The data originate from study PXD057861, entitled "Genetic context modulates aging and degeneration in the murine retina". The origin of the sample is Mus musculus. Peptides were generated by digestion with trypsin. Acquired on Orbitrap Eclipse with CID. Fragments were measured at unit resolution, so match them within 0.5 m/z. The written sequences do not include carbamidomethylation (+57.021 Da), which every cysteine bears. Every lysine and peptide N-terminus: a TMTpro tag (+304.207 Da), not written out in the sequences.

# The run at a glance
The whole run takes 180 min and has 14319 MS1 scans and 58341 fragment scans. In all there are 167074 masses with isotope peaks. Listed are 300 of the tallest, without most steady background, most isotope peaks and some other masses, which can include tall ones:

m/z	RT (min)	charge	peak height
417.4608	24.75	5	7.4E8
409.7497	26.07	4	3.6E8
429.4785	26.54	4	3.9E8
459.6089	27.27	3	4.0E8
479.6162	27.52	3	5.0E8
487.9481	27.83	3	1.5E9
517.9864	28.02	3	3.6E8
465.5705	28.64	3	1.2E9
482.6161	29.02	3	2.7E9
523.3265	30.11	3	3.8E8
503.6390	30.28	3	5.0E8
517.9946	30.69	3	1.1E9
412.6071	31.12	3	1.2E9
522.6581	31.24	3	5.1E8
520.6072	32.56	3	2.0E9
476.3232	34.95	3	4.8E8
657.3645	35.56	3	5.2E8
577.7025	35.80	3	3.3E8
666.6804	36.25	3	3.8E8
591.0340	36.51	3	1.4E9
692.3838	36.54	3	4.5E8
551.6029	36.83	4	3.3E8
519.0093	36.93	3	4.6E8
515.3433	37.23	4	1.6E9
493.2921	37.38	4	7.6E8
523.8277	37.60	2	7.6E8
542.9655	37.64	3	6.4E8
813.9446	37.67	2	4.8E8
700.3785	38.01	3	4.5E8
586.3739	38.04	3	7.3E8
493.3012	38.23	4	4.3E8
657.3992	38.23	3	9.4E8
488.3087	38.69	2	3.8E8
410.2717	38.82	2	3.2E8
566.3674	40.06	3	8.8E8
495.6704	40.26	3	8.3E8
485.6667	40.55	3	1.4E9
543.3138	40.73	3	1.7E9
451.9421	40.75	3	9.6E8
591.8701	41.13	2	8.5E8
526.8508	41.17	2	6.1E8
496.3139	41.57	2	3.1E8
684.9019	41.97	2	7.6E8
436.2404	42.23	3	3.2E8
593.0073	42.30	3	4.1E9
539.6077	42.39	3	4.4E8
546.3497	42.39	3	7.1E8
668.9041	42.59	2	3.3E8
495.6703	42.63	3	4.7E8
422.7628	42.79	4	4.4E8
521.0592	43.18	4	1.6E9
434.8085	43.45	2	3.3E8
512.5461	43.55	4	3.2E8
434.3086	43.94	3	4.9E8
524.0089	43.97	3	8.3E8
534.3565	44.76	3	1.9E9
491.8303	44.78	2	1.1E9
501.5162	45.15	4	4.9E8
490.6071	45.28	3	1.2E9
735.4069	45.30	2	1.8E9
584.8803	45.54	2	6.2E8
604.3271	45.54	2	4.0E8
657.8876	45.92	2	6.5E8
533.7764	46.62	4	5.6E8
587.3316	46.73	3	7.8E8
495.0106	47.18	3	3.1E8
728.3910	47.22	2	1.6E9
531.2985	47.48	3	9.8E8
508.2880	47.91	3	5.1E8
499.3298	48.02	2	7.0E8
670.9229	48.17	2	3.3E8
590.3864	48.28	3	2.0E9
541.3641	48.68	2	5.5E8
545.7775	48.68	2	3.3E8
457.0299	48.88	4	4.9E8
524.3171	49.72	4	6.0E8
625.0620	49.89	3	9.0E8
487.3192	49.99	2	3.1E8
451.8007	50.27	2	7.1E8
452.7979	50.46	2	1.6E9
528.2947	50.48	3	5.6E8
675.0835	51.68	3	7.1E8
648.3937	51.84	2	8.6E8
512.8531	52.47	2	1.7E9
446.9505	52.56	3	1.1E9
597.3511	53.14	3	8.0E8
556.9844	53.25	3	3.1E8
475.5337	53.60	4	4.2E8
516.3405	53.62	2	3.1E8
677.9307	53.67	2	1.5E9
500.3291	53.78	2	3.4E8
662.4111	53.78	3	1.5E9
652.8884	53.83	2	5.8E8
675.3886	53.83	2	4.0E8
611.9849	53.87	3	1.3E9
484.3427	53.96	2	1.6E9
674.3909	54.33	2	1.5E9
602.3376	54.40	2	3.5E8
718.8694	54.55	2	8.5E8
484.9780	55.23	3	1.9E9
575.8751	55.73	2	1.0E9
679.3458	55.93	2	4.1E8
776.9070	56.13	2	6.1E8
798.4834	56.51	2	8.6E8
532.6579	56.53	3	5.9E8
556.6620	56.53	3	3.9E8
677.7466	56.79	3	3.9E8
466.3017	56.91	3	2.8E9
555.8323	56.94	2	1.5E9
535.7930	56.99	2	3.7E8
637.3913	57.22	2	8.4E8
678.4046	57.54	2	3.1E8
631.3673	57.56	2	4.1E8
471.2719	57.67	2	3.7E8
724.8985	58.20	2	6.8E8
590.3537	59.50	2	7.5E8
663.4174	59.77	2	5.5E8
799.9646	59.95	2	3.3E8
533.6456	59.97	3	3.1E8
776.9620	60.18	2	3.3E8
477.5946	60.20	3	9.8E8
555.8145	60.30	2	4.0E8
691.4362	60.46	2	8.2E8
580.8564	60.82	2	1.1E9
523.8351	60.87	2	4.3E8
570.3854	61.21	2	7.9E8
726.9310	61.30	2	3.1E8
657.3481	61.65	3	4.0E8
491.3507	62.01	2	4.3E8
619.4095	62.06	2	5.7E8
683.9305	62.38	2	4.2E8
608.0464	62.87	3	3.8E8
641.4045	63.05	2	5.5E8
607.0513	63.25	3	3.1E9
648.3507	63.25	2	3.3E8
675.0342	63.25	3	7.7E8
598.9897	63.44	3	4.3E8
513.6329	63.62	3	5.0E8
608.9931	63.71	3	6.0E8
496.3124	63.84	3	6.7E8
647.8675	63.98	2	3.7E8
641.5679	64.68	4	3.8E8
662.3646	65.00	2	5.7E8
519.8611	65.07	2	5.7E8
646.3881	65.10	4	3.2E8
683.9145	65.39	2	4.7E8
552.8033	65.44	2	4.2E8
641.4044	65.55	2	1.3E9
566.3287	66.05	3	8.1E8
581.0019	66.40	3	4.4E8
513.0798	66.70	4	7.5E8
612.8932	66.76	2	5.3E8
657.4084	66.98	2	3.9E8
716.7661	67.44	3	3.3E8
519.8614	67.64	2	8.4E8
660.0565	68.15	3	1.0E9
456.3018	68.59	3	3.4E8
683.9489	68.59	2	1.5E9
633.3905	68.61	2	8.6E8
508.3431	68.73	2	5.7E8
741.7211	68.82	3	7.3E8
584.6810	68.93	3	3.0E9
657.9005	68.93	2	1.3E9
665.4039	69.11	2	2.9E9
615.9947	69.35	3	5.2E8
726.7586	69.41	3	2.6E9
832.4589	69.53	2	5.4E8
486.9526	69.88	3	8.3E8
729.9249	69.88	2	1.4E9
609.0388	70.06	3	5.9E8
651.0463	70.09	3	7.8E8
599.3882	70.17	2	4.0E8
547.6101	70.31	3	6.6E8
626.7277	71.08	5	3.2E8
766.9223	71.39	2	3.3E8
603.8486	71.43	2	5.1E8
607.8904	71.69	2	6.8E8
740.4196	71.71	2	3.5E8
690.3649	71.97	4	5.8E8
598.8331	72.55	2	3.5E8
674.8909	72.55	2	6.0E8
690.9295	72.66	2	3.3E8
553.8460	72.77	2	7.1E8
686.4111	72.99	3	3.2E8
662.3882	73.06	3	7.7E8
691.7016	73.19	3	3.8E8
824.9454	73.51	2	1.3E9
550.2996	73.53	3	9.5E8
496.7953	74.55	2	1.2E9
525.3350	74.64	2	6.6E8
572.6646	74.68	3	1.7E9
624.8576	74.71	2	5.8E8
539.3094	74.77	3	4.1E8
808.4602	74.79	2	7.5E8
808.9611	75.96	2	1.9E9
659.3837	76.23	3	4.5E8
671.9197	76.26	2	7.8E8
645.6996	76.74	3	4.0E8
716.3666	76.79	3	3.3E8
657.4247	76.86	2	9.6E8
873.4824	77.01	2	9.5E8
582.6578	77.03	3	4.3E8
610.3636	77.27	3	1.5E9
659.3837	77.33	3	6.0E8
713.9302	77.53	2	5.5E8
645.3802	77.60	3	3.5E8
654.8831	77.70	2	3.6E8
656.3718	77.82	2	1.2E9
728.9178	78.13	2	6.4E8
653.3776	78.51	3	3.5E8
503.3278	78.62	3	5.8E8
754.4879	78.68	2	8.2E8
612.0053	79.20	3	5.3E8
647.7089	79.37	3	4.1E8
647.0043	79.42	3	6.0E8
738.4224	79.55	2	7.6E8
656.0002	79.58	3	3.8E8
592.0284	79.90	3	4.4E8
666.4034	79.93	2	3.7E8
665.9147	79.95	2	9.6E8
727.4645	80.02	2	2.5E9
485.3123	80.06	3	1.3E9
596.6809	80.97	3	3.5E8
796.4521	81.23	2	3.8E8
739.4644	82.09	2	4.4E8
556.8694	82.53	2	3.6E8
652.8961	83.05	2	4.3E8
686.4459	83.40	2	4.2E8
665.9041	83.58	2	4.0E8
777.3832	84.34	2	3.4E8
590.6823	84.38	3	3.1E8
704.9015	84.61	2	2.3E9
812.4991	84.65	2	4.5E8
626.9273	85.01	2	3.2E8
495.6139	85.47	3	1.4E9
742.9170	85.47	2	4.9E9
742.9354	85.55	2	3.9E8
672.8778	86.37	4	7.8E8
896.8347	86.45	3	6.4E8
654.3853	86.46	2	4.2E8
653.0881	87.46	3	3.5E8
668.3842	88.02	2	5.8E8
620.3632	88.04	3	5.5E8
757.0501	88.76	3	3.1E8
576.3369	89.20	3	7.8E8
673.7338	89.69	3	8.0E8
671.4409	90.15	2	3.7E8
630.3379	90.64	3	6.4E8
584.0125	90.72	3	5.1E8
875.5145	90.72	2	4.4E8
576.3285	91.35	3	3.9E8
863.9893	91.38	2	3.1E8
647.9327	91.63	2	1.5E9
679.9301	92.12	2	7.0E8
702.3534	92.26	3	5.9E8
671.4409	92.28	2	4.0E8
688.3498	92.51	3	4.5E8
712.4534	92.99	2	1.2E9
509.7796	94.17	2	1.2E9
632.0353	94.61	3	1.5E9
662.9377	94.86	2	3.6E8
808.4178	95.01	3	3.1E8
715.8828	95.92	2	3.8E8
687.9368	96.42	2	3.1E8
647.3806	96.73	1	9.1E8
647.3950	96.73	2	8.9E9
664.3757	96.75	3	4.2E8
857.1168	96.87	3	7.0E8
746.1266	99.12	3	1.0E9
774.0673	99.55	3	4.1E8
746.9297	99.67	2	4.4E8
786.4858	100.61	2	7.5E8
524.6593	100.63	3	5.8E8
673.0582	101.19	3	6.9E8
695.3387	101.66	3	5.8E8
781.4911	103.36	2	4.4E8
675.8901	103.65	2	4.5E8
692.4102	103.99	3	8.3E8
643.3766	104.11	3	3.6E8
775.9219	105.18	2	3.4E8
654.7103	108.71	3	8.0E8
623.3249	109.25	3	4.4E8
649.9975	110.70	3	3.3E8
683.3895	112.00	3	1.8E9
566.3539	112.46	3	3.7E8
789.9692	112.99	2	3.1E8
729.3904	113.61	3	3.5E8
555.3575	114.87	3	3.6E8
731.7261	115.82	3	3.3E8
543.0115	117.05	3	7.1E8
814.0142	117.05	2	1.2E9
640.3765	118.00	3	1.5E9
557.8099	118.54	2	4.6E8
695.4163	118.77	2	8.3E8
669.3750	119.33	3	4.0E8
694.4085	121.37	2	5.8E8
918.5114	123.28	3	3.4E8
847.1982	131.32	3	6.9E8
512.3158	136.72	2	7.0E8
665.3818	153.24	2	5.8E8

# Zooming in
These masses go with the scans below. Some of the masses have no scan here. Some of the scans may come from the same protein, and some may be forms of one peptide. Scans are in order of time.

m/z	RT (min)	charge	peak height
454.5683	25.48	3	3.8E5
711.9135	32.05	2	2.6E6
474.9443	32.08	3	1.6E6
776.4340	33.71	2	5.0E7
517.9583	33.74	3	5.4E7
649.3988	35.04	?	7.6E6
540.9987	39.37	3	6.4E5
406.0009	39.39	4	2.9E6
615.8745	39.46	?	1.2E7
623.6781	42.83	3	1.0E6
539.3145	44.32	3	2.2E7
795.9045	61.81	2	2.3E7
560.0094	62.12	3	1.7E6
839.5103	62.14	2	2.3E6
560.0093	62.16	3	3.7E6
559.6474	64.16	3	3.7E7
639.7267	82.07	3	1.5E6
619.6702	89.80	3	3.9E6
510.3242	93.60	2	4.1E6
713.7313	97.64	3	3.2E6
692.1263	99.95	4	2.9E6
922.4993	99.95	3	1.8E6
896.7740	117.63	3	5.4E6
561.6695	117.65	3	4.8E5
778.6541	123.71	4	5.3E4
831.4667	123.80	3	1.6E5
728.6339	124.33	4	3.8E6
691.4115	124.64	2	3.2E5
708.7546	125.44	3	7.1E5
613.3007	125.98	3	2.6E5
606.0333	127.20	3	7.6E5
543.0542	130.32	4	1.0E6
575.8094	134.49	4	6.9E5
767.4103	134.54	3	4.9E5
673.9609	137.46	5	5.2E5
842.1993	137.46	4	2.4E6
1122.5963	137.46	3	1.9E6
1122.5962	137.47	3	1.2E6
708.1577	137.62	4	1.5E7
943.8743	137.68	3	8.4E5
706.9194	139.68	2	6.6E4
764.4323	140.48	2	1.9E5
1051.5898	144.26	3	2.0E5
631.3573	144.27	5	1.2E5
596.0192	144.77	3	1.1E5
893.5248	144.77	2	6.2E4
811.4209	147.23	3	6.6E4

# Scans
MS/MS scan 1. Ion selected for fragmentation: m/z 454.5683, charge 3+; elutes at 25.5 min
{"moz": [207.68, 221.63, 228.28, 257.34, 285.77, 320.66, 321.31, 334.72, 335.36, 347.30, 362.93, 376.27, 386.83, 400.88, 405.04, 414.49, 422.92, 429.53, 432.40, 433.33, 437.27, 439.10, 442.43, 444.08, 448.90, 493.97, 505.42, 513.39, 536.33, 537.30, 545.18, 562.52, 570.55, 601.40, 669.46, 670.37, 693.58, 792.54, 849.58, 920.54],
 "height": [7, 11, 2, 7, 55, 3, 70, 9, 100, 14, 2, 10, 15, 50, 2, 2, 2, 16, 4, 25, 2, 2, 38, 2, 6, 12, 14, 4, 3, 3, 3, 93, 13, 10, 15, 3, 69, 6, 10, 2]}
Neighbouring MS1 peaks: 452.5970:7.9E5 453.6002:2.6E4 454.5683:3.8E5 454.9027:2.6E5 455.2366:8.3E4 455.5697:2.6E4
Match: HAGVMGESNR [firm]
Ions assigned:
221.63 b1^2
257.34 b2^2
285.77 b3^2
335.36 b4^2
347.30 y6^2
376.27 y3
400.88 b5^2
414.49 a1
429.53 b6^2
442.43 b1
448.90 precursor-H2O^3
493.97 b7^2
505.42 y4
513.39 b2
562.52 y5
570.55 b3
669.46 b4
670.37 b4 isotope
693.58 y6
792.54 y7
849.58 y8
920.54 y9

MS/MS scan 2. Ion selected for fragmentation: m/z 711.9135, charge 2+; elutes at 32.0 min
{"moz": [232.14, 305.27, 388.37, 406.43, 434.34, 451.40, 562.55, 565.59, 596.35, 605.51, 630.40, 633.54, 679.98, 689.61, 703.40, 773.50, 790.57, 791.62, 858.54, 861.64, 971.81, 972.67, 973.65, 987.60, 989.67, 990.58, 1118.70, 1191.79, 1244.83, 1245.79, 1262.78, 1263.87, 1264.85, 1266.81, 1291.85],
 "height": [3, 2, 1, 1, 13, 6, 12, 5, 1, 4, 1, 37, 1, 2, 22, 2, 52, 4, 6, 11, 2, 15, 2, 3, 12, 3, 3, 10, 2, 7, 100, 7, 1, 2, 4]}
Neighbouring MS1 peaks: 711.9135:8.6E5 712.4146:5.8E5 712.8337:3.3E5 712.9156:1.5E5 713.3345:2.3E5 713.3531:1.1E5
Match: EQAPQNK [firm]
Ions assigned:
406.43 a1
434.34 b1
451.40 y1
562.55 b2
565.59 y2
605.51 a3
633.54 b3
773.50 y4-NH3
790.57 y4
791.62 y4 isotope
858.54 b5
861.64 y5
972.67 b6 or y6-NH3
989.67 y6
990.58 y6 isotope

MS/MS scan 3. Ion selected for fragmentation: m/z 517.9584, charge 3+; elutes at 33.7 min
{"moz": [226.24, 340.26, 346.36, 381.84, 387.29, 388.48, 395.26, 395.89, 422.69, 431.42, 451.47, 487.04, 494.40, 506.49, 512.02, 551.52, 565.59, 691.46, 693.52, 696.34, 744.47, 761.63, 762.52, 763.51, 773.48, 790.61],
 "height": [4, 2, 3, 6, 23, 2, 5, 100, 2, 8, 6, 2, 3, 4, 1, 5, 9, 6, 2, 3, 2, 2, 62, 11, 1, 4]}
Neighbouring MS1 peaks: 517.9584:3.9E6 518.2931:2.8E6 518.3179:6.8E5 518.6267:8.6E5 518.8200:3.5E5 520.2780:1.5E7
Relative to scan 2, the neutral mass is about 129.04 Da heavier. Recurring here: that scan's y1, y2 and y4. Shifted by that mass: scan 2's b2 to 691.46 (b3 here), b3 to 762.52 (b4 here).
Match: EEQAPQNK [firm]
Ions assigned:
226.24 y1^2
381.84 b4^2
387.29 y4-NH3^2
395.89 y4^2
431.42 y5^2
451.47 y1
494.40 b6^2
565.59 y2
691.46 b3
693.52 y3
762.52 b4
763.51 b4 isotope
790.61 y4

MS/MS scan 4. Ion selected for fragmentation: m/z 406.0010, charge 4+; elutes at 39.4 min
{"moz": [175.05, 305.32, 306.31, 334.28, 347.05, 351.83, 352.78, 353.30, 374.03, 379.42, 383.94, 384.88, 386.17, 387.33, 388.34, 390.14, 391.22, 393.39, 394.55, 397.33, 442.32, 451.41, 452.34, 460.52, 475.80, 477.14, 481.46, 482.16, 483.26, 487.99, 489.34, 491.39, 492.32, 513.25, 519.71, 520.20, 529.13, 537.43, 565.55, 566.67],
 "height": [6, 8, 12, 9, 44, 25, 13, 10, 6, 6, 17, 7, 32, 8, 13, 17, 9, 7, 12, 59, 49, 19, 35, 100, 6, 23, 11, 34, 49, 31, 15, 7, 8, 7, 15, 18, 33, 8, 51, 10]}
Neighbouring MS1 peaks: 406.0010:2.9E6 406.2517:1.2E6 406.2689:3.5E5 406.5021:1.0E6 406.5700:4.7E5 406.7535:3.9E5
Match: FIHTKPNR [good]
Ions assigned:
175.05 y1
351.83 b3^2
386.17 y3
387.33 y3 isotope
393.39 b4-H2O^2
452.34 b1
460.52 y5^2
483.26 b7^3
529.13 y6^2
537.43 a2
565.55 b2
566.67 b2 isotope

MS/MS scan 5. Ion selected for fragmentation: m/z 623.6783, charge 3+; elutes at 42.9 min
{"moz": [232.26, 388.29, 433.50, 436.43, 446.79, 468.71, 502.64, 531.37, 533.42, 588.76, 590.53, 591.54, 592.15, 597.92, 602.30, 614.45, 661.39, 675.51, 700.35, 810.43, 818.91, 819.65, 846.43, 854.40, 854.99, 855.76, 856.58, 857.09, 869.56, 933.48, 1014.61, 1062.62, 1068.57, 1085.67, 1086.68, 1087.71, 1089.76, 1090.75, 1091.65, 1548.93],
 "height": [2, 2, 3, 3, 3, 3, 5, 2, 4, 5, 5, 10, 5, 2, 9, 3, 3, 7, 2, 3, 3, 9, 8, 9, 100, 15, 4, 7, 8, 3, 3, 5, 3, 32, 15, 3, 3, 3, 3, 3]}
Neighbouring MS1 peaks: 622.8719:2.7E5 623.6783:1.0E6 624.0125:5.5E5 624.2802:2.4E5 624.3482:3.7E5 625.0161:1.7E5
Match: QLEEEEEAKR [good]
Ions assigned:
433.50 b1
468.71 y5^2
533.42 y6^2
590.53 y2-NH3
597.92 y7^2
675.51 b3
933.48 b5
1062.62 b6

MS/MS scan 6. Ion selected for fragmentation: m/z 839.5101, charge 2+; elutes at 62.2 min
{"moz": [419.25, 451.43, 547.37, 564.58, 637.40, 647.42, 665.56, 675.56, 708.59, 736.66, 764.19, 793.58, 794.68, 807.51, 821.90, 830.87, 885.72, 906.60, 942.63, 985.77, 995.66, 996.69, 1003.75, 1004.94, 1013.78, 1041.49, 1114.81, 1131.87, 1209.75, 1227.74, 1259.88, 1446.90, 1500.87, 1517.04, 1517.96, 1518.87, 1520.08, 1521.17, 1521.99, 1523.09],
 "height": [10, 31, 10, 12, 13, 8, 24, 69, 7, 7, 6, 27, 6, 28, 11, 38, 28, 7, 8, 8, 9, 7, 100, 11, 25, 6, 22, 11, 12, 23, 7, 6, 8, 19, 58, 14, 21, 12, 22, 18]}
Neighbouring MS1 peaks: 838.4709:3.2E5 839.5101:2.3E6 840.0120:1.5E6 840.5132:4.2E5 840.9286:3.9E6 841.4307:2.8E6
Match: NQQPLGATIK [firm]
Ions assigned:
419.25 b1
451.43 y1
547.37 b2
564.58 y2
665.56 y3
675.56 b3
736.66 y4
793.58 y5
794.68 y5 isotope
830.87 precursor-H2O^2
885.72 b5
906.60 y6
942.63 b6
985.77 y7-H2O or a7
995.66 b7-H2O
1003.75 y7
1004.94 y7 isotope
1013.78 b7
1114.81 b8
1131.87 y8
1209.75 b9-H2O
1227.74 b9
1259.88 y9

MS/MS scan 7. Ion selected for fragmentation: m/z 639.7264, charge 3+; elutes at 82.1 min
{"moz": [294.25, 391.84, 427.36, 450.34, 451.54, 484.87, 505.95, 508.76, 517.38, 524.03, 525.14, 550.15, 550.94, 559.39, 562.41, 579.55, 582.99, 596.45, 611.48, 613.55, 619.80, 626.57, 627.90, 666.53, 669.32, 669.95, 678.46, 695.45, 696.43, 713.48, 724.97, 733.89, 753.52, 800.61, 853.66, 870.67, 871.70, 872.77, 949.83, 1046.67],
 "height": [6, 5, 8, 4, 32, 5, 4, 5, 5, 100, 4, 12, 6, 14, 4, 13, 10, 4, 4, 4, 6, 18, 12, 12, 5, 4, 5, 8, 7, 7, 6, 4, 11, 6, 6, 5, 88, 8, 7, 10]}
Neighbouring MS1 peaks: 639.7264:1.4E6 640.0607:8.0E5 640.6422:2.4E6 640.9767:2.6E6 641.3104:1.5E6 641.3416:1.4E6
Match: VIPVSAPPVSSQK [firm]
Ions assigned:
451.54 y1
484.87 b7^2
517.38 b2
524.03 y7^2
559.39 y8^2
562.41 y2-NH3
579.55 y2
582.99 b9^2
596.45 b3-H2O
626.57 b10^2
666.53 y3
669.95 b11^2
695.45 b4-H2O
713.48 b4
753.52 y4
800.61 b5
853.66 b6-H2O
871.70 b6
872.77 b6 isotope
949.83 y6
1046.67 y7

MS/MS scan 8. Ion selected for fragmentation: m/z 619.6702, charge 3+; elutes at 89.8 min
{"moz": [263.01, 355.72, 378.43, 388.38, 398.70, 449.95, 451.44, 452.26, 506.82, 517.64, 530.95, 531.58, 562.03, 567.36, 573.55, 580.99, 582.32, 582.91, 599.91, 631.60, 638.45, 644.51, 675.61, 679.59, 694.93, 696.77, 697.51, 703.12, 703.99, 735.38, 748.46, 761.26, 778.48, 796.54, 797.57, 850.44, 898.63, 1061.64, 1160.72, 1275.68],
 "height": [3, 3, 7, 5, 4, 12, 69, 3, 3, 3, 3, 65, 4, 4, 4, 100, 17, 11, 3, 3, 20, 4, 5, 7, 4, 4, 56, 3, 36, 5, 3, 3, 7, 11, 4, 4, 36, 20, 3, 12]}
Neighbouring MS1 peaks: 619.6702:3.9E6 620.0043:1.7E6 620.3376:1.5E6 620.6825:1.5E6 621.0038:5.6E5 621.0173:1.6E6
Match: ITTDYYVDMK [firm]
Ions assigned:
449.95 b5^2
451.44 y1
452.26 y1 isotope
531.58 b6^2
562.03 y6^2
580.99 b7^2
582.32 y2
638.45 b8^2
694.93 b9-H2O^2
697.51 y3
703.99 b9^2
735.38 b4
778.48 y4-H2O
796.54 y4
797.57 y4 isotope
898.63 b5
1061.64 b6
1160.72 b7
1275.68 b8

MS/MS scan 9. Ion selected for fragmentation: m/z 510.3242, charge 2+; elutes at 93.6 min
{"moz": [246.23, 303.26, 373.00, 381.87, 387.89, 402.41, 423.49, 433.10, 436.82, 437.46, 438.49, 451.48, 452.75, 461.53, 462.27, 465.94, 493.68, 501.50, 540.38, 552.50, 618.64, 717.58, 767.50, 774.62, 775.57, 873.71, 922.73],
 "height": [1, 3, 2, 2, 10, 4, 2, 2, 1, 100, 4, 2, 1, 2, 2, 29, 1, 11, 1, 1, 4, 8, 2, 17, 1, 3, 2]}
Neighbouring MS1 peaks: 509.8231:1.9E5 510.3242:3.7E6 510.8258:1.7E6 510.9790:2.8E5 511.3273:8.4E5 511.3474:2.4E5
Match: ITVVGVGA [firm]
Ions assigned:
246.23 y3
303.26 y4
402.41 y5
618.64 b3
717.58 b4
774.62 b5
775.57 b5 isotope
873.71 b6

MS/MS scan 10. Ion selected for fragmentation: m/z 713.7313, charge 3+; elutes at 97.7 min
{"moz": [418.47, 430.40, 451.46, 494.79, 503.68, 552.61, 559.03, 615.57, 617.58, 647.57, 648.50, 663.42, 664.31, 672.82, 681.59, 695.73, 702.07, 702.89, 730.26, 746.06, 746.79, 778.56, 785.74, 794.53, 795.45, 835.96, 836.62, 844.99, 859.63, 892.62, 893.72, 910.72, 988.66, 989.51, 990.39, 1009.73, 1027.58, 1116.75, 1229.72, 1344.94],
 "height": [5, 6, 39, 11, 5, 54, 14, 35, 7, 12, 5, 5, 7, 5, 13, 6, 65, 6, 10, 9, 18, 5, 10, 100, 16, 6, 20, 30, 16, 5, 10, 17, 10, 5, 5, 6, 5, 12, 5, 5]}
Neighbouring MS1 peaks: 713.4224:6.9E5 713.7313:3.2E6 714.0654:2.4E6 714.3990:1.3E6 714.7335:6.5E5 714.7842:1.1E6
Match: IAQLEEQLDNETK [firm]
Ions assigned:
418.47 b1
451.46 y1
494.79 b6^2
552.61 y2
559.03 b7^2
615.57 b8^2
617.58 b3
663.42 y3-H2O
681.59 y3
730.26 b10^2
778.56 y4-NH3
785.74 b11-H2O^2
794.53 b11^2
835.96 b12-H2O^2
844.99 b12^2
859.63 b5
892.62 y5-H2O
893.72 y5-NH3
910.72 y5
988.66 b6
989.51 b6 isotope
1116.75 b7
1229.72 b8
1344.94 b9

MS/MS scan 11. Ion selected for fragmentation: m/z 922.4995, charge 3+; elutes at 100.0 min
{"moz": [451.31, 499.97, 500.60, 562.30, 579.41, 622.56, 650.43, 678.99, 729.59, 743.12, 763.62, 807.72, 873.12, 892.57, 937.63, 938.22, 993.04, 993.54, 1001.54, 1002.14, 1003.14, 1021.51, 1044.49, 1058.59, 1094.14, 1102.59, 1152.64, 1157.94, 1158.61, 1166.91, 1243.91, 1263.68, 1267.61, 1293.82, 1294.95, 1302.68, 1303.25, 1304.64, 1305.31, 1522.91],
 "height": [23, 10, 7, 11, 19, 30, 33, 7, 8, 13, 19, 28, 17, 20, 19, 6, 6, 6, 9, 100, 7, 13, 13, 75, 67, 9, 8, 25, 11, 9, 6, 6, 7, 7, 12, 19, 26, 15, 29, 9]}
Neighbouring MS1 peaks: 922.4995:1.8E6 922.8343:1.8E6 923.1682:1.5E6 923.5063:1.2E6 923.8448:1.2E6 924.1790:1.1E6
Match: FKDEDLQEMEELAQK [firm]
Ions assigned:
451.31 y1
500.60 b3^2
562.30 y2-NH3
579.41 y2
622.56 b5^2
650.43 y3
678.99 b6^2
743.12 b7^2
763.62 y4
807.72 b8^2
873.12 b9^2
892.57 y5
937.63 b10^2
993.04 b11-H2O^2
1002.14 b11^2
1021.51 y6
1058.59 b12^2
1094.14 b13^2
1152.64 y7
1157.94 y14^2 or b14^2
1263.68 y8-H2O
1522.91 y10

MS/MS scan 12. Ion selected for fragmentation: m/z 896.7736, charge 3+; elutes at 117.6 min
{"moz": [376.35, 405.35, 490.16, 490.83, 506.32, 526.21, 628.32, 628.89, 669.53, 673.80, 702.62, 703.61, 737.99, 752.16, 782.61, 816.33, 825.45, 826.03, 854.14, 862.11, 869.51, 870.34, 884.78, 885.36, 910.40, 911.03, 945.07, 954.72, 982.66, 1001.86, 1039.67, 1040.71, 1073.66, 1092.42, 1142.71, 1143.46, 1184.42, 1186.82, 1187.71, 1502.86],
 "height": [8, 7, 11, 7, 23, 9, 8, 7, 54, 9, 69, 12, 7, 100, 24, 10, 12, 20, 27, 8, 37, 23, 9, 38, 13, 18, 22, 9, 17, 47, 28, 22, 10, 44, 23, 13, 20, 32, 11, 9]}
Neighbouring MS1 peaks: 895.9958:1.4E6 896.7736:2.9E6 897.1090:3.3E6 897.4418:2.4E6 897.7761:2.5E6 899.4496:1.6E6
Match: ANPDPNCCLGVFGLSLYTTER [firm]
Ions assigned:
376.35 b1
405.35 y3
506.32 y4
669.53 y5
702.62 b4 or b10^2
752.16 b11^2
782.61 y6
825.45 b12^2
854.14 b13^2
869.51 y7
870.34 y7 isotope
910.40 b14^2
945.07 b15-H2O^2
982.66 y8
1001.86 b16-H2O^2
1039.67 y9
1040.71 y9 isotope
1073.66 b7
1092.42 b17^2
1142.71 b18^2
1184.42 b19-H2O^2
1186.82 y10
1187.71 y10 isotope
1502.86 b11

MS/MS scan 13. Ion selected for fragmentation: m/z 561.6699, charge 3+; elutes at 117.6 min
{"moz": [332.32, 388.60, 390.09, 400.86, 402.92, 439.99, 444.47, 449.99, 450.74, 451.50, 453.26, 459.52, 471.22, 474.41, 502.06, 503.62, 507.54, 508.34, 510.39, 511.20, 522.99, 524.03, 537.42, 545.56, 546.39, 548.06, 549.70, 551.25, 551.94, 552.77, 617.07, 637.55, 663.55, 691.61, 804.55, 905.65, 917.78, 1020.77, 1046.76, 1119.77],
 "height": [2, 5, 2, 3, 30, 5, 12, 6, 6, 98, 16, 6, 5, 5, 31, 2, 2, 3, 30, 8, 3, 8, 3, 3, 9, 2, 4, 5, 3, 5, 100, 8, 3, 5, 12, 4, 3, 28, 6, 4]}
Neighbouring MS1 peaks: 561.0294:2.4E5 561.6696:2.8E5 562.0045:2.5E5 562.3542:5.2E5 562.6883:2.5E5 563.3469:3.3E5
Match: WEALTDVLK [firm]
Ions assigned:
390.09 y4^2
402.92 b4^2
444.47 b5-H2O^2
451.50 y1
453.26 b5^2
502.06 b6-H2O^2
546.39 y2-H2O
617.07 b8^2
691.61 b3
804.55 b4
905.65 b5
1020.77 b6
1119.77 b7

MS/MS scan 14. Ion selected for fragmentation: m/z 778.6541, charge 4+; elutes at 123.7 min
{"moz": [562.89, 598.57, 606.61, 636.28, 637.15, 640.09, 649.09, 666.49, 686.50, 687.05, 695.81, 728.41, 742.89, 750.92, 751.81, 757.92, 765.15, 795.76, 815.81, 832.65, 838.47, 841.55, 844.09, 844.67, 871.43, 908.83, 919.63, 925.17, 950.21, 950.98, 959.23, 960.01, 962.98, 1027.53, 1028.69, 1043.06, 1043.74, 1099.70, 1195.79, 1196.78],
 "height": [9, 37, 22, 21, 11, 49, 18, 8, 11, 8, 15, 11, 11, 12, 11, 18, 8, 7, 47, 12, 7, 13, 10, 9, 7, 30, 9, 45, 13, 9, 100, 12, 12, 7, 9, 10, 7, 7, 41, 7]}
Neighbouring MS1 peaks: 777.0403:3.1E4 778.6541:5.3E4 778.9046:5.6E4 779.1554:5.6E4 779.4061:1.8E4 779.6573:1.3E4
Match: KADSIFTEEGETPAWLEQMIAH [good]
Ions assigned:
598.57 y10^2
636.28 b6^2
649.09 y11^2
686.50 b7^2
728.41 y6
815.81 b9^2
841.55 y7
844.09 b10^2
908.83 b11^2
950.21 b12-H2O^2
959.23 b12^2
1027.53 y8
1195.79 y10
1196.78 y10 isotope

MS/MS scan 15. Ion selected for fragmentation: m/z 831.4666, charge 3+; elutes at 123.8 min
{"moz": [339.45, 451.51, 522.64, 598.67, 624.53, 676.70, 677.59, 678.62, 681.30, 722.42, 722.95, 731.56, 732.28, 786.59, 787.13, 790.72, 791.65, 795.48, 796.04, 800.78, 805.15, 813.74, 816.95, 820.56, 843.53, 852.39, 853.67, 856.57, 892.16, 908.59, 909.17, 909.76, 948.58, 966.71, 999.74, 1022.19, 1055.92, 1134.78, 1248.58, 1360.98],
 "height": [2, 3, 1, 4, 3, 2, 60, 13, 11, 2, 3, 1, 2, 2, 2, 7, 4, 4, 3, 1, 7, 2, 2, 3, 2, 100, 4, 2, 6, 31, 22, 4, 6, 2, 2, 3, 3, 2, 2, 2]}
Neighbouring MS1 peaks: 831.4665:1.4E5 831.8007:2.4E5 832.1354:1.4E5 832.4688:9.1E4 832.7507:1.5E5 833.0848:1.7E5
Match: GLACNPGCIITQLLPEK [good]
Ions assigned:
339.45 y3^2
451.51 y1
624.53 b9^2
677.59 y3
678.62 y3 isotope
681.30 b10^2
786.59 b12-H2O^2
790.72 y4
791.65 y4 isotope
795.48 b12^2
820.56 b5
852.39 b13^2
908.59 b14^2
1134.78 b8
1360.98 b10

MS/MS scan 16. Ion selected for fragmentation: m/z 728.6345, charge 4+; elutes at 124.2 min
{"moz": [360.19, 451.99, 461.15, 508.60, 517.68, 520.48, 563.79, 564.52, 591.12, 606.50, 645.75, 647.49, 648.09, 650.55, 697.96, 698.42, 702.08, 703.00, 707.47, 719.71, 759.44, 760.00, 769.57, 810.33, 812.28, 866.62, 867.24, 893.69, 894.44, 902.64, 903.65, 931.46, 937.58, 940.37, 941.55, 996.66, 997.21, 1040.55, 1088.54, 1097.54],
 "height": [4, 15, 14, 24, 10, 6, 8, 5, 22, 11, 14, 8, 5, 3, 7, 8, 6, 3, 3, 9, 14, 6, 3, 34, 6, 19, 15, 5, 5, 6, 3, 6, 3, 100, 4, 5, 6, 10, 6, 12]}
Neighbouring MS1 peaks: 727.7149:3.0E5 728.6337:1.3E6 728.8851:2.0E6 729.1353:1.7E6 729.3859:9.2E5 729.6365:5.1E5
Match: STLINSLFLTDLYSPEYPGPSHR [firm]
Ions assigned:
520.48 y9^2
563.79 y10^2
591.12 b8^2
606.50 b3
645.75 y11^2
702.08 y12^2
719.71 b4
759.44 y13^2
810.33 y14^2
866.62 y15^2
893.69 b13^2
902.64 b6-H2O
903.65 b6-H2O isotope
940.37 y16^2
996.66 y17^2

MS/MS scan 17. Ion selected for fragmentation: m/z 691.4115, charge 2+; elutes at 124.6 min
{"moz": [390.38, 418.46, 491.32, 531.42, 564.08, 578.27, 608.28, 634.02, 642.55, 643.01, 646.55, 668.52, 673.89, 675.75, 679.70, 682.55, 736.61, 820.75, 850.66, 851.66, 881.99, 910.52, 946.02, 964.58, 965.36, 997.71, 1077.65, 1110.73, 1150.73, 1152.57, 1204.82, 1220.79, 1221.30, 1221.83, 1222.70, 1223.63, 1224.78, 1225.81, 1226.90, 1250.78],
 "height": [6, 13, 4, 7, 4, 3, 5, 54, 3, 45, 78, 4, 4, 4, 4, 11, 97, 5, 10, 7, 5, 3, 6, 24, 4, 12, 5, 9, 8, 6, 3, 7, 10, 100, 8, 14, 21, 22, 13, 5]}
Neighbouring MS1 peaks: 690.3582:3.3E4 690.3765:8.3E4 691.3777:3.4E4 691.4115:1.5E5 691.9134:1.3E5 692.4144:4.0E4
Match: LLDGFFIRP [firm]
Ions assigned:
390.38 a1
418.46 b1
531.42 b2
634.02 b8^2
646.55 b3
679.70 y5
682.55 precursor-H2O^2
736.61 y6
850.66 b5
964.58 y8
997.71 b6
1110.73 b7

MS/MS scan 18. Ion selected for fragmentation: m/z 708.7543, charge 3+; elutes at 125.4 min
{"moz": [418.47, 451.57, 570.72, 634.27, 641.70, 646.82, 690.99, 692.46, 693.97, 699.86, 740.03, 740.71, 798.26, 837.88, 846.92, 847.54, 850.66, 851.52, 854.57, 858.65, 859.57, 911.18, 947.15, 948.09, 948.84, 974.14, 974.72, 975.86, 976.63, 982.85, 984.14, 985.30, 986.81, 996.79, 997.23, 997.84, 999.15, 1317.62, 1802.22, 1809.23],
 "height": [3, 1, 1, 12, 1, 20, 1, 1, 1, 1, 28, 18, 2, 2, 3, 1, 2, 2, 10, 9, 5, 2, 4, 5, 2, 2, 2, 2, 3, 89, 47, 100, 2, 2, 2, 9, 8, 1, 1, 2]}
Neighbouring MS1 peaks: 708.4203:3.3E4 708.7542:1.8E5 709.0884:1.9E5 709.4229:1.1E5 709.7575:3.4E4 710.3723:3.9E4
Against scan 17, the neutral mass is about 742.43 Da heavier. Shared peaks include scan 17's b1, b5, b6 and b8^2.
Match: LLDGFFIRPFYK [firm]
Ions assigned:
418.47 b1
634.27 b8^2
740.03 y9^2
837.88 b11^2
850.66 b5
858.65 y4
859.57 y4 isotope
996.79 y5-H2O
997.84 b6

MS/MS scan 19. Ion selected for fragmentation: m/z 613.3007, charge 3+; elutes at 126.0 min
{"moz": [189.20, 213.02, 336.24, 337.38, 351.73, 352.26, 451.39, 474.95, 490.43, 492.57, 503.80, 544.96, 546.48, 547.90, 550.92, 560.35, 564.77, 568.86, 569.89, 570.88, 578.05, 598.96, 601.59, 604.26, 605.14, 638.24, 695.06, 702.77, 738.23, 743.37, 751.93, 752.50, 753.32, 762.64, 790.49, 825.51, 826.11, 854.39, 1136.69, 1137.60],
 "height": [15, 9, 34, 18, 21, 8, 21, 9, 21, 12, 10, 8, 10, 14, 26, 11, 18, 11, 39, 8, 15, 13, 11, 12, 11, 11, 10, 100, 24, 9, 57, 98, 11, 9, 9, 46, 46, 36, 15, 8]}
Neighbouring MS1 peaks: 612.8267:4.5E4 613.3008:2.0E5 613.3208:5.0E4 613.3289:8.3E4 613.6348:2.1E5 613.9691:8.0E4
Compared with scan 12, this peptide measures about 850.42 Da lighter. Shared peaks include scan 12's b11^2, b12^2 and b13^2. Moved by the same mass: that scan's y9 to 189.20 (y2 here), y10 to 336.24 (y3 here).
Match: ANPDPNCCLGVFGL [good]
Ions assigned:
189.20 y2
336.24 y3
490.43 b2
492.57 y5
702.77 b10^2
751.93 b11^2
825.51 b12^2
854.39 b13^2
1136.69 y10
1137.60 y10 isotope

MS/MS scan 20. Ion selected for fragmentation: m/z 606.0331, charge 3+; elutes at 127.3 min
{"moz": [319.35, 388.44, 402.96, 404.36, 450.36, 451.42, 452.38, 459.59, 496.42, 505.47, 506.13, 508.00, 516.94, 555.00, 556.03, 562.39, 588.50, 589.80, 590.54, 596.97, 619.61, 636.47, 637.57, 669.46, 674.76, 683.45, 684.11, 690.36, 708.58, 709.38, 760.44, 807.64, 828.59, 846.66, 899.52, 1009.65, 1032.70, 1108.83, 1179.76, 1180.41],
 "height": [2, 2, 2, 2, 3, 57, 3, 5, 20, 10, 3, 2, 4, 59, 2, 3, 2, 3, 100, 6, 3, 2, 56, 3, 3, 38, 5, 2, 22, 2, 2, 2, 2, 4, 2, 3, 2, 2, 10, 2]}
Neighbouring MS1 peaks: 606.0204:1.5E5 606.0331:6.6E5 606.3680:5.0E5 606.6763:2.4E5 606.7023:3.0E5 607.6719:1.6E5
Match: VDILTYVAWK [firm]
Ions assigned:
404.36 b1
451.42 y1
452.38 y1 isotope
496.42 b6-H2O^2
505.47 b6^2
555.00 b7^2
590.54 b8^2
637.57 y2
683.45 b9^2
708.58 y3
709.38 y3 isotope
807.64 y4
828.59 b5-H2O
846.66 b5
1009.65 b6
1108.83 b7
1179.76 b8

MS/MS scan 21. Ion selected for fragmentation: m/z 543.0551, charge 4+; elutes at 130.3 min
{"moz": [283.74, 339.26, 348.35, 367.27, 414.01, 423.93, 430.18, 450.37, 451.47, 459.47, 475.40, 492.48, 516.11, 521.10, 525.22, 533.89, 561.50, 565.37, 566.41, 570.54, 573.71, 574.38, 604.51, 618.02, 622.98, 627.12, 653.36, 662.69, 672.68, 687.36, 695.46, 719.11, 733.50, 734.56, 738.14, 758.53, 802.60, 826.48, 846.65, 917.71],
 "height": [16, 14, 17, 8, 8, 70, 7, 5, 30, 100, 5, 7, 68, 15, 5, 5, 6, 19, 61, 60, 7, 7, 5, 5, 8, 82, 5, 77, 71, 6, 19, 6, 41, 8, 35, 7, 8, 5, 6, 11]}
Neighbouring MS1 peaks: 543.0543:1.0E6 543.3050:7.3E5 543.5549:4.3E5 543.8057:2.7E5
Match: LADELALVDVMEDK [firm]
Ions assigned:
283.74 y2^2
348.35 y3^2
367.27 b4^2
414.01 y4^2
423.93 b5^2
451.47 y1
459.47 b6^2
516.11 b7^2
521.10 y6^2
561.50 y7-H2O^2
565.37 b8^2
566.41 y2
570.54 y7^2
604.51 b3
618.02 y8-H2O^2
622.98 b9^2
627.12 y8^2
662.69 y9^2
672.68 b10^2
695.46 y3
719.11 y10^2
733.50 b4
734.56 b4 isotope
738.14 b11^2
802.60 b12^2
826.48 y4
846.65 b5
917.71 b6

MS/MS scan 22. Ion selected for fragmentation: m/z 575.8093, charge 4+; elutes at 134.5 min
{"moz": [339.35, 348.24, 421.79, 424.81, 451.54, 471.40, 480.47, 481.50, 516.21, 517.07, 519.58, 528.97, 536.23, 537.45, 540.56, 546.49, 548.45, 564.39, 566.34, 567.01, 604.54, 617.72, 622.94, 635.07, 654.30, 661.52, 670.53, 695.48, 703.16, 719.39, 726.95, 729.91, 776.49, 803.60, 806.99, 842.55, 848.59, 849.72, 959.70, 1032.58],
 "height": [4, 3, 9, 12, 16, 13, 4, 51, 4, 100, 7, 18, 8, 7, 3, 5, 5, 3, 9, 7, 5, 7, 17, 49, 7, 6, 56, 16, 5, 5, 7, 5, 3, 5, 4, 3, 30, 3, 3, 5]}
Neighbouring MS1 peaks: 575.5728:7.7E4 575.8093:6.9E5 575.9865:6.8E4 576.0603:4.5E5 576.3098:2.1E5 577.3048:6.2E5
Against scan 21, the neutral mass is about 131.02 Da heavier. Shared peaks include that scan's y1, y2 and y3. Moved by the same mass, divided by the ion's charge: scan 21's b11^2 to 803.60 (b12^2 here).
Match: DLADELALVDVM[Oxidation]EDK [firm]
Ions assigned:
421.79 y4^2
424.81 b5^2
451.54 y1
471.40 y5^2
481.50 b6^2
517.07 b7^2
528.97 y6^2
548.45 y2-H2O
566.34 y2
604.54 b3
622.94 b9^2
635.07 y8^2
670.53 y9^2
695.48 y3
719.39 b4
726.95 y10^2
803.60 b12^2
842.55 y4
848.59 b5
849.72 b5 isotope
1032.58 b7

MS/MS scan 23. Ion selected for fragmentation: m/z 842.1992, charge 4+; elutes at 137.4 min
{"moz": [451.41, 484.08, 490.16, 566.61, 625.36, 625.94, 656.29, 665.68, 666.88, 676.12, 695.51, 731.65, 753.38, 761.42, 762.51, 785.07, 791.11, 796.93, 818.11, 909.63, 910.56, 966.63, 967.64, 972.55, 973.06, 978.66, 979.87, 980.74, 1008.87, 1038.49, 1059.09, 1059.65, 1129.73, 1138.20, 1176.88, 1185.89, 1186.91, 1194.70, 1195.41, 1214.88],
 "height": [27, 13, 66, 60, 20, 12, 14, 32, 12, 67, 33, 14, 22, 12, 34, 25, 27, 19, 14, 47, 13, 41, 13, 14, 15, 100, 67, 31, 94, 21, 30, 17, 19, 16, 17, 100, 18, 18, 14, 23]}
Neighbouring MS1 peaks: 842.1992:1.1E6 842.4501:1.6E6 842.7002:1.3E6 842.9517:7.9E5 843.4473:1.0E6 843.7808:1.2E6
Match: SIWAFGPDATGPNILVDDTLPSEVDK [good]
Ions assigned:
451.41 y1
484.08 b6^2
490.16 y6^2
566.61 y2
665.68 y3
676.12 b10^2
761.42 y11^2
762.51 b4
818.11 y12^2
909.63 b5
910.56 b5 isotope
966.63 b6
967.64 b6 isotope
972.55 b16^2
978.66 y6
1008.87 y16^2
1059.09 y17^2
1138.20 b19^2
1185.89 b20-H2O^2
1194.70 b20^2

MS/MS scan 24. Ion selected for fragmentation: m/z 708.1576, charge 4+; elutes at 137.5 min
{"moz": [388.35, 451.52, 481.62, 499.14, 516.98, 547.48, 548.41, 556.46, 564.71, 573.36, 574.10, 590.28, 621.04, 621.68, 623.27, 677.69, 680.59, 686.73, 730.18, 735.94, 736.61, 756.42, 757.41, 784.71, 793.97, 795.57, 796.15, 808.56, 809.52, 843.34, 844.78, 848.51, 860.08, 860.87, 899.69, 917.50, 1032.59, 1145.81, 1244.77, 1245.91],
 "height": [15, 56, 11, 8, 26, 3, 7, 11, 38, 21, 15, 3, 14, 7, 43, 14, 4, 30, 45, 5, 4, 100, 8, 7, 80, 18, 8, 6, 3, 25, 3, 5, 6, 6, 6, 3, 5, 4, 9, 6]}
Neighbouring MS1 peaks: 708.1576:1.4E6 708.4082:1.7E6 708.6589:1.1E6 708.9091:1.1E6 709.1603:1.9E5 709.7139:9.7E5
Relative to scan 22, this peptide measures about 529.39 Da heavier. Shared peaks include that scan's b5, b6^2, b7, b7^2, b9^2 and y1. Shifted by that mass, divided by the ion's charge: scan 22's y4^2 to 686.73 (y6^2 here), y8^2 to 899.69 (y10^2 here).
Match: DLADELALVDVMEDKLK [firm]
Ions assigned:
451.52 y1
481.62 b6^2
499.14 y3^2
516.98 b7^2
556.46 y4^2 or y9-H2O^3
564.71 y2 or b8-H2O^2
573.36 b8^2
621.04 y5^2
623.27 b9^2
680.59 b10^2
686.73 y6^2
730.18 b11^2
784.71 y8-H2O^2
795.57 b12^2
843.34 y9^2
848.51 b5
860.08 b13^2
899.69 y10^2
1032.59 b7
1145.81 b8
1244.77 b9
1245.91 b9 isotope

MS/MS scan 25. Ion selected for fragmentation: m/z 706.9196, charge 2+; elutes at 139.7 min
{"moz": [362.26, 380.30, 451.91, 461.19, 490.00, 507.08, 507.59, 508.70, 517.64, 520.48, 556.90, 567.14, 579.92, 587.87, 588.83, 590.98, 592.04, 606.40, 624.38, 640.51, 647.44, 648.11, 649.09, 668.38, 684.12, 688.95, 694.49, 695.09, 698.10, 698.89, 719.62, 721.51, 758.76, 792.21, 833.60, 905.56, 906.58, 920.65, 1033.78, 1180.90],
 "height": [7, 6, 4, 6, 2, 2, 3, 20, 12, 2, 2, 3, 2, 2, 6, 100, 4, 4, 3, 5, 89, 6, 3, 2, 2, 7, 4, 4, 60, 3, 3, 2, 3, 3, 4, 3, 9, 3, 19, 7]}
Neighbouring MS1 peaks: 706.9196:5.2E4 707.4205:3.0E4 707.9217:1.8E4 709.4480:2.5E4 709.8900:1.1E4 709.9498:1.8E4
Match: STLINSLFLT [firm]
Ions assigned:
362.26 y3-H2O
380.30 y3
606.40 b3
694.49 y6
698.10 precursor-H2O^2
719.62 b4
833.60 b5
1033.78 b7
1180.90 b8

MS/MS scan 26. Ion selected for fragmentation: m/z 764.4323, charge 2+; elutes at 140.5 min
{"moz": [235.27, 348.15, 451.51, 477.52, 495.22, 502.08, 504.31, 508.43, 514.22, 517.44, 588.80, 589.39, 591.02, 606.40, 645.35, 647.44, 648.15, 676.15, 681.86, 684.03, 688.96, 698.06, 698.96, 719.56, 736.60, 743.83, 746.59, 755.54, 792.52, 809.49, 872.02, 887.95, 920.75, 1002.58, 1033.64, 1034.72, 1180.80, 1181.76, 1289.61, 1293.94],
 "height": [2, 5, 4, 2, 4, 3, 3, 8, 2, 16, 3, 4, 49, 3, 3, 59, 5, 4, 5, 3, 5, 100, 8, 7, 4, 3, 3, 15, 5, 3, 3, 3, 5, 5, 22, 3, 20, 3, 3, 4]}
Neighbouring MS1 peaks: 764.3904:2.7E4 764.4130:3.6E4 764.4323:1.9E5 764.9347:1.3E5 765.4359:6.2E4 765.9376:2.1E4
Compared with scan 25, the neutral mass is about 115.03 Da heavier. Shared peaks include scan 25's b3, b4, b7 and b8. Moved by the same mass: scan 25's y3 to 495.22 (y4 here), y6 to 809.49 (y7 here).
Match: STLINSLFLTD [firm]
Ions assigned:
235.27 y2
348.15 y3
495.22 y4
606.40 b3
719.56 b4
755.54 precursor-H2O^2
792.52 y7-NH3
809.49 y7
920.75 b6
1033.64 b7
1034.72 b7 isotope
1180.80 b8
1181.76 b8 isotope
1293.94 b9

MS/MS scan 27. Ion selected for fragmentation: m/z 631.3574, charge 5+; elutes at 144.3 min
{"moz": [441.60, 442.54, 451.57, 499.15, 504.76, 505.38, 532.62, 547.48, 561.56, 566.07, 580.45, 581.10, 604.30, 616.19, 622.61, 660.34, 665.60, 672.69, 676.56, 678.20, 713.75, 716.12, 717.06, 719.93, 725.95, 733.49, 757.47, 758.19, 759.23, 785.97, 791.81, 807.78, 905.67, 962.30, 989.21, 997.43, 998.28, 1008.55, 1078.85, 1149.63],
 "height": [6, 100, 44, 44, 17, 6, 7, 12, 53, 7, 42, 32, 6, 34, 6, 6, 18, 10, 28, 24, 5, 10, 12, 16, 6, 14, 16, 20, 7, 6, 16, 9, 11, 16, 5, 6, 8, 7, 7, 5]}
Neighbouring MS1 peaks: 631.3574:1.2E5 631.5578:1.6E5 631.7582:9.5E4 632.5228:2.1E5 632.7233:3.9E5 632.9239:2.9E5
Match: ADLEM[Oxidation]QIESLTEELAYLKK [firm]
Ions assigned:
442.54 y2^2
451.57 y1
499.15 y3^2
504.76 b6^2
561.56 b7^2
580.45 y4^2
604.30 b3
616.19 y5^2
660.34 b9-H2O^2
678.20 y12^3
716.12 y13^3
717.06 b10-H2O^2
725.95 b10^2
733.49 b4
807.78 y15^3
905.67 b13^2
962.30 b14^2
997.43 b15^2
1008.55 b6

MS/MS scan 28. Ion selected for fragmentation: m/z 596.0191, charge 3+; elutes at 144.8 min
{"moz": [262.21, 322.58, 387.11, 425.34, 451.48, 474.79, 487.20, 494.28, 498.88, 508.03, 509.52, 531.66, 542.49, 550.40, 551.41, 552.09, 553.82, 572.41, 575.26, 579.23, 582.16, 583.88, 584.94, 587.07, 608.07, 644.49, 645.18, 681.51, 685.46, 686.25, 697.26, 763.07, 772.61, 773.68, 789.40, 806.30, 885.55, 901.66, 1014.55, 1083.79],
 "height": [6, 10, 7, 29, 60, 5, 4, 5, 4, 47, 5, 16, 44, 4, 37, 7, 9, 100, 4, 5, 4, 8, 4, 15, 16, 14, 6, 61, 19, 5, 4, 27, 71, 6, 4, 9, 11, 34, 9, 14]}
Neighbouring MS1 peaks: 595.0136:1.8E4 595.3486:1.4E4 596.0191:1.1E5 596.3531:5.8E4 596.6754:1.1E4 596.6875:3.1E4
Match: LLLQELSLFYSR [firm]
Ions assigned:
262.21 y2
425.34 y3
451.48 b5^2
508.03 y8^2 or b6^2
531.66 b2
542.49 b7-H2O^2
551.41 b7^2
572.41 y4
608.07 b8^2
644.49 b3
681.51 b9^2
685.46 y5
763.07 b10^2
772.61 b4
773.68 b4 isotope
885.55 y7
901.66 b5
1014.55 y8
1083.79 b7-H2O

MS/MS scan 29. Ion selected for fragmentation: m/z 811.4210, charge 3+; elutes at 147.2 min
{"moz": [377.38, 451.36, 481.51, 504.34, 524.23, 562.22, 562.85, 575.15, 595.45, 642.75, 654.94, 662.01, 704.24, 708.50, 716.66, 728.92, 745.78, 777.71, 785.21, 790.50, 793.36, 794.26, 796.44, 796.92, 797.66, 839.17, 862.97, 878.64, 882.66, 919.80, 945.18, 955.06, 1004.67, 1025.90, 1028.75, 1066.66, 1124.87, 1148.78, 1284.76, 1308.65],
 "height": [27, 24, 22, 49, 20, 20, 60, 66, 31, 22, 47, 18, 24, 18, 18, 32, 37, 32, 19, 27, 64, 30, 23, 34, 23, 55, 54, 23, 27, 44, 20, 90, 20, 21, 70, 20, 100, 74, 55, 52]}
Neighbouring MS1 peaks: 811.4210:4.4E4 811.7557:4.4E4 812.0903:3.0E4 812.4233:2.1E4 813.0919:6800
Match: PLDFTFVCPTEIIAFSDR [firm]
Ions assigned:
377.38 y3
524.23 y4
575.15 y10^2
595.45 y5
654.94 y11^2
708.50 y6
777.71 b4
862.97 b12^2
878.64 b5
919.80 b13^2
955.06 b14^2
1025.90 b6
1028.75 b15^2
1124.87 b7
1148.78 y10
1284.76 b8
1308.65 y11

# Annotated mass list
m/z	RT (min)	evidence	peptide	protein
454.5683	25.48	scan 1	HAGVMGESNR	Rap1gds1
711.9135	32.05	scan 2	EQAPQNK	Ldha
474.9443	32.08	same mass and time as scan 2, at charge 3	EQAPQNK	Ldha
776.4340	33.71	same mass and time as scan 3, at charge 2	EEQAPQNK	Ldha
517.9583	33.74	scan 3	EEQAPQNK	Ldha
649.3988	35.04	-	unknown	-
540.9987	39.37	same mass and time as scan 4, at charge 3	FIHTKPNR	Nlgn2 (or a close relative)
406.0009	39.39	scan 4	FIHTKPNR	Nlgn2 (or a close relative)
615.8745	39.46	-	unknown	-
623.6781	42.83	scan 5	QLEEEEEAKR	Myh9
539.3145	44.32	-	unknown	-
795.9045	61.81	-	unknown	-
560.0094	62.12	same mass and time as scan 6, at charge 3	NQQPLGATIK	Mpp4
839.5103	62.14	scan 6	NQQPLGATIK	Mpp4
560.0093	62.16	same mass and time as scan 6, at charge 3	NQQPLGATIK	Mpp4
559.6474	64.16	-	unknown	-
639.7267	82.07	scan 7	VIPVSAPPVSSQK	Mpp4
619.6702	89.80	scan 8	ITTDYYVDMK	Mpp4
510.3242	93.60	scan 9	ITVVGVGA	Ldha
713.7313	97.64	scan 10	IAQLEEQLDNETK	Myh9
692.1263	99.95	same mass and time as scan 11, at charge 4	FKDEDLQEMEELAQK	Mpp4
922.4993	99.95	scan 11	FKDEDLQEMEELAQK	Mpp4
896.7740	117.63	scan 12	ANPDPNCCLGVFGLSLYTTER	Tra2b
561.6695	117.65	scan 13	WEALTDVLK	Ercc4
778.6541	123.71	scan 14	KADSIFTEEGETPAWLEQMIAH	Nelfcd
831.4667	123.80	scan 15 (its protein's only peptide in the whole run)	GLACNPGCIITQLLPEK	Gla (rests on one peptide)
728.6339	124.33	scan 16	STLINSLFLTDLYSPEYPGPSHR	Septin7
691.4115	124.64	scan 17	LLDGFFIRP	Nedd4 (or a close relative)
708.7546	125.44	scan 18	LLDGFFIRPFYK	Nedd4 (or a close relative)
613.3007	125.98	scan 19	ANPDPNCCLGVFGL	Tra2b
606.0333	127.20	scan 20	VDILTYVAWK	Ldha
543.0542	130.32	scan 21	LADELALVDVMEDK	Ldha
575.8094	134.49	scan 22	DLADELALVDVM[Oxidation]EDK	Ldha
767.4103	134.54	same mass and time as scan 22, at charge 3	DLADELALVDVM[Oxidation]EDK	Ldha
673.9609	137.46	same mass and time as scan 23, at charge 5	SIWAFGPDATGPNILVDDTLPSEVDK	Eftud2
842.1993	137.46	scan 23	SIWAFGPDATGPNILVDDTLPSEVDK	Eftud2
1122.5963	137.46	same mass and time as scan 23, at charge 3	SIWAFGPDATGPNILVDDTLPSEVDK	Eftud2
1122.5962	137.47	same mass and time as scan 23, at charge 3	SIWAFGPDATGPNILVDDTLPSEVDK	Eftud2
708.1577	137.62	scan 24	DLADELALVDVMEDKLK	Ldha
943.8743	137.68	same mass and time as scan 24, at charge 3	DLADELALVDVMEDKLK	Ldha
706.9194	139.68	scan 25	STLINSLFLT	Septin7 (or a close relative)
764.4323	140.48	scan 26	STLINSLFLTD	Septin7 (or a close relative)
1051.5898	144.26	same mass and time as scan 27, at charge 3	ADLEM[Oxidation]QIESLTEELAYLKK	KRT10 of Homo sapiens (or a close relative), a contaminant
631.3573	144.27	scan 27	ADLEM[Oxidation]QIESLTEELAYLKK	KRT10 of Homo sapiens (or a close relative), a contaminant
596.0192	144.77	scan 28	LLLQELSLFYSR	Mpp4
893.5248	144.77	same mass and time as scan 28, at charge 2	LLLQELSLFYSR	Mpp4
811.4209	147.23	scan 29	PLDFTFVCPTEIIAFSDR	Prdx1

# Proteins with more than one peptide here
- Scans 2, 3, 9, 20, 21, 22 and 24: 7 peptides of L-lactate dehydrogenase A chain (Ldha, P06151). These scans cover residues 15-30, 43-59 and 140-149 of its 332 residues.
- Scans 5 and 10: 2 peptides of Myosin-9 (Myh9, Q8VDD5). These scans cover residues 1344-1353 and 1816-1828 of its 1960 residues.
- Scans 6, 7, 8, 11 and 28: 5 peptides of MAGUK p55 subfamily member 4 (Mpp4, Q6P7F1). These scans cover residues 33-44, 159-168, 230-242 and 561-585 of its 635 residues.
- Scans 12 and 19: 2 peptides of Transformer-2 protein homolog beta (Tra2b, P62996). These scans cover residues 112-132 of its 288 residues.
- Scans 16, 25 and 26: 3 peptides of Septin-7 (Septin7, O55131). These scans cover residues 63-85 of its 436 residues. 2 of the peptides could also come from a close relative.
- Scans 17 and 18: 2 peptides of E3 ubiquitin-protein ligase NEDD4 (Nedd4, P46935). These scans cover residues 638-649 of its 887 residues. Each could also come from a close relative.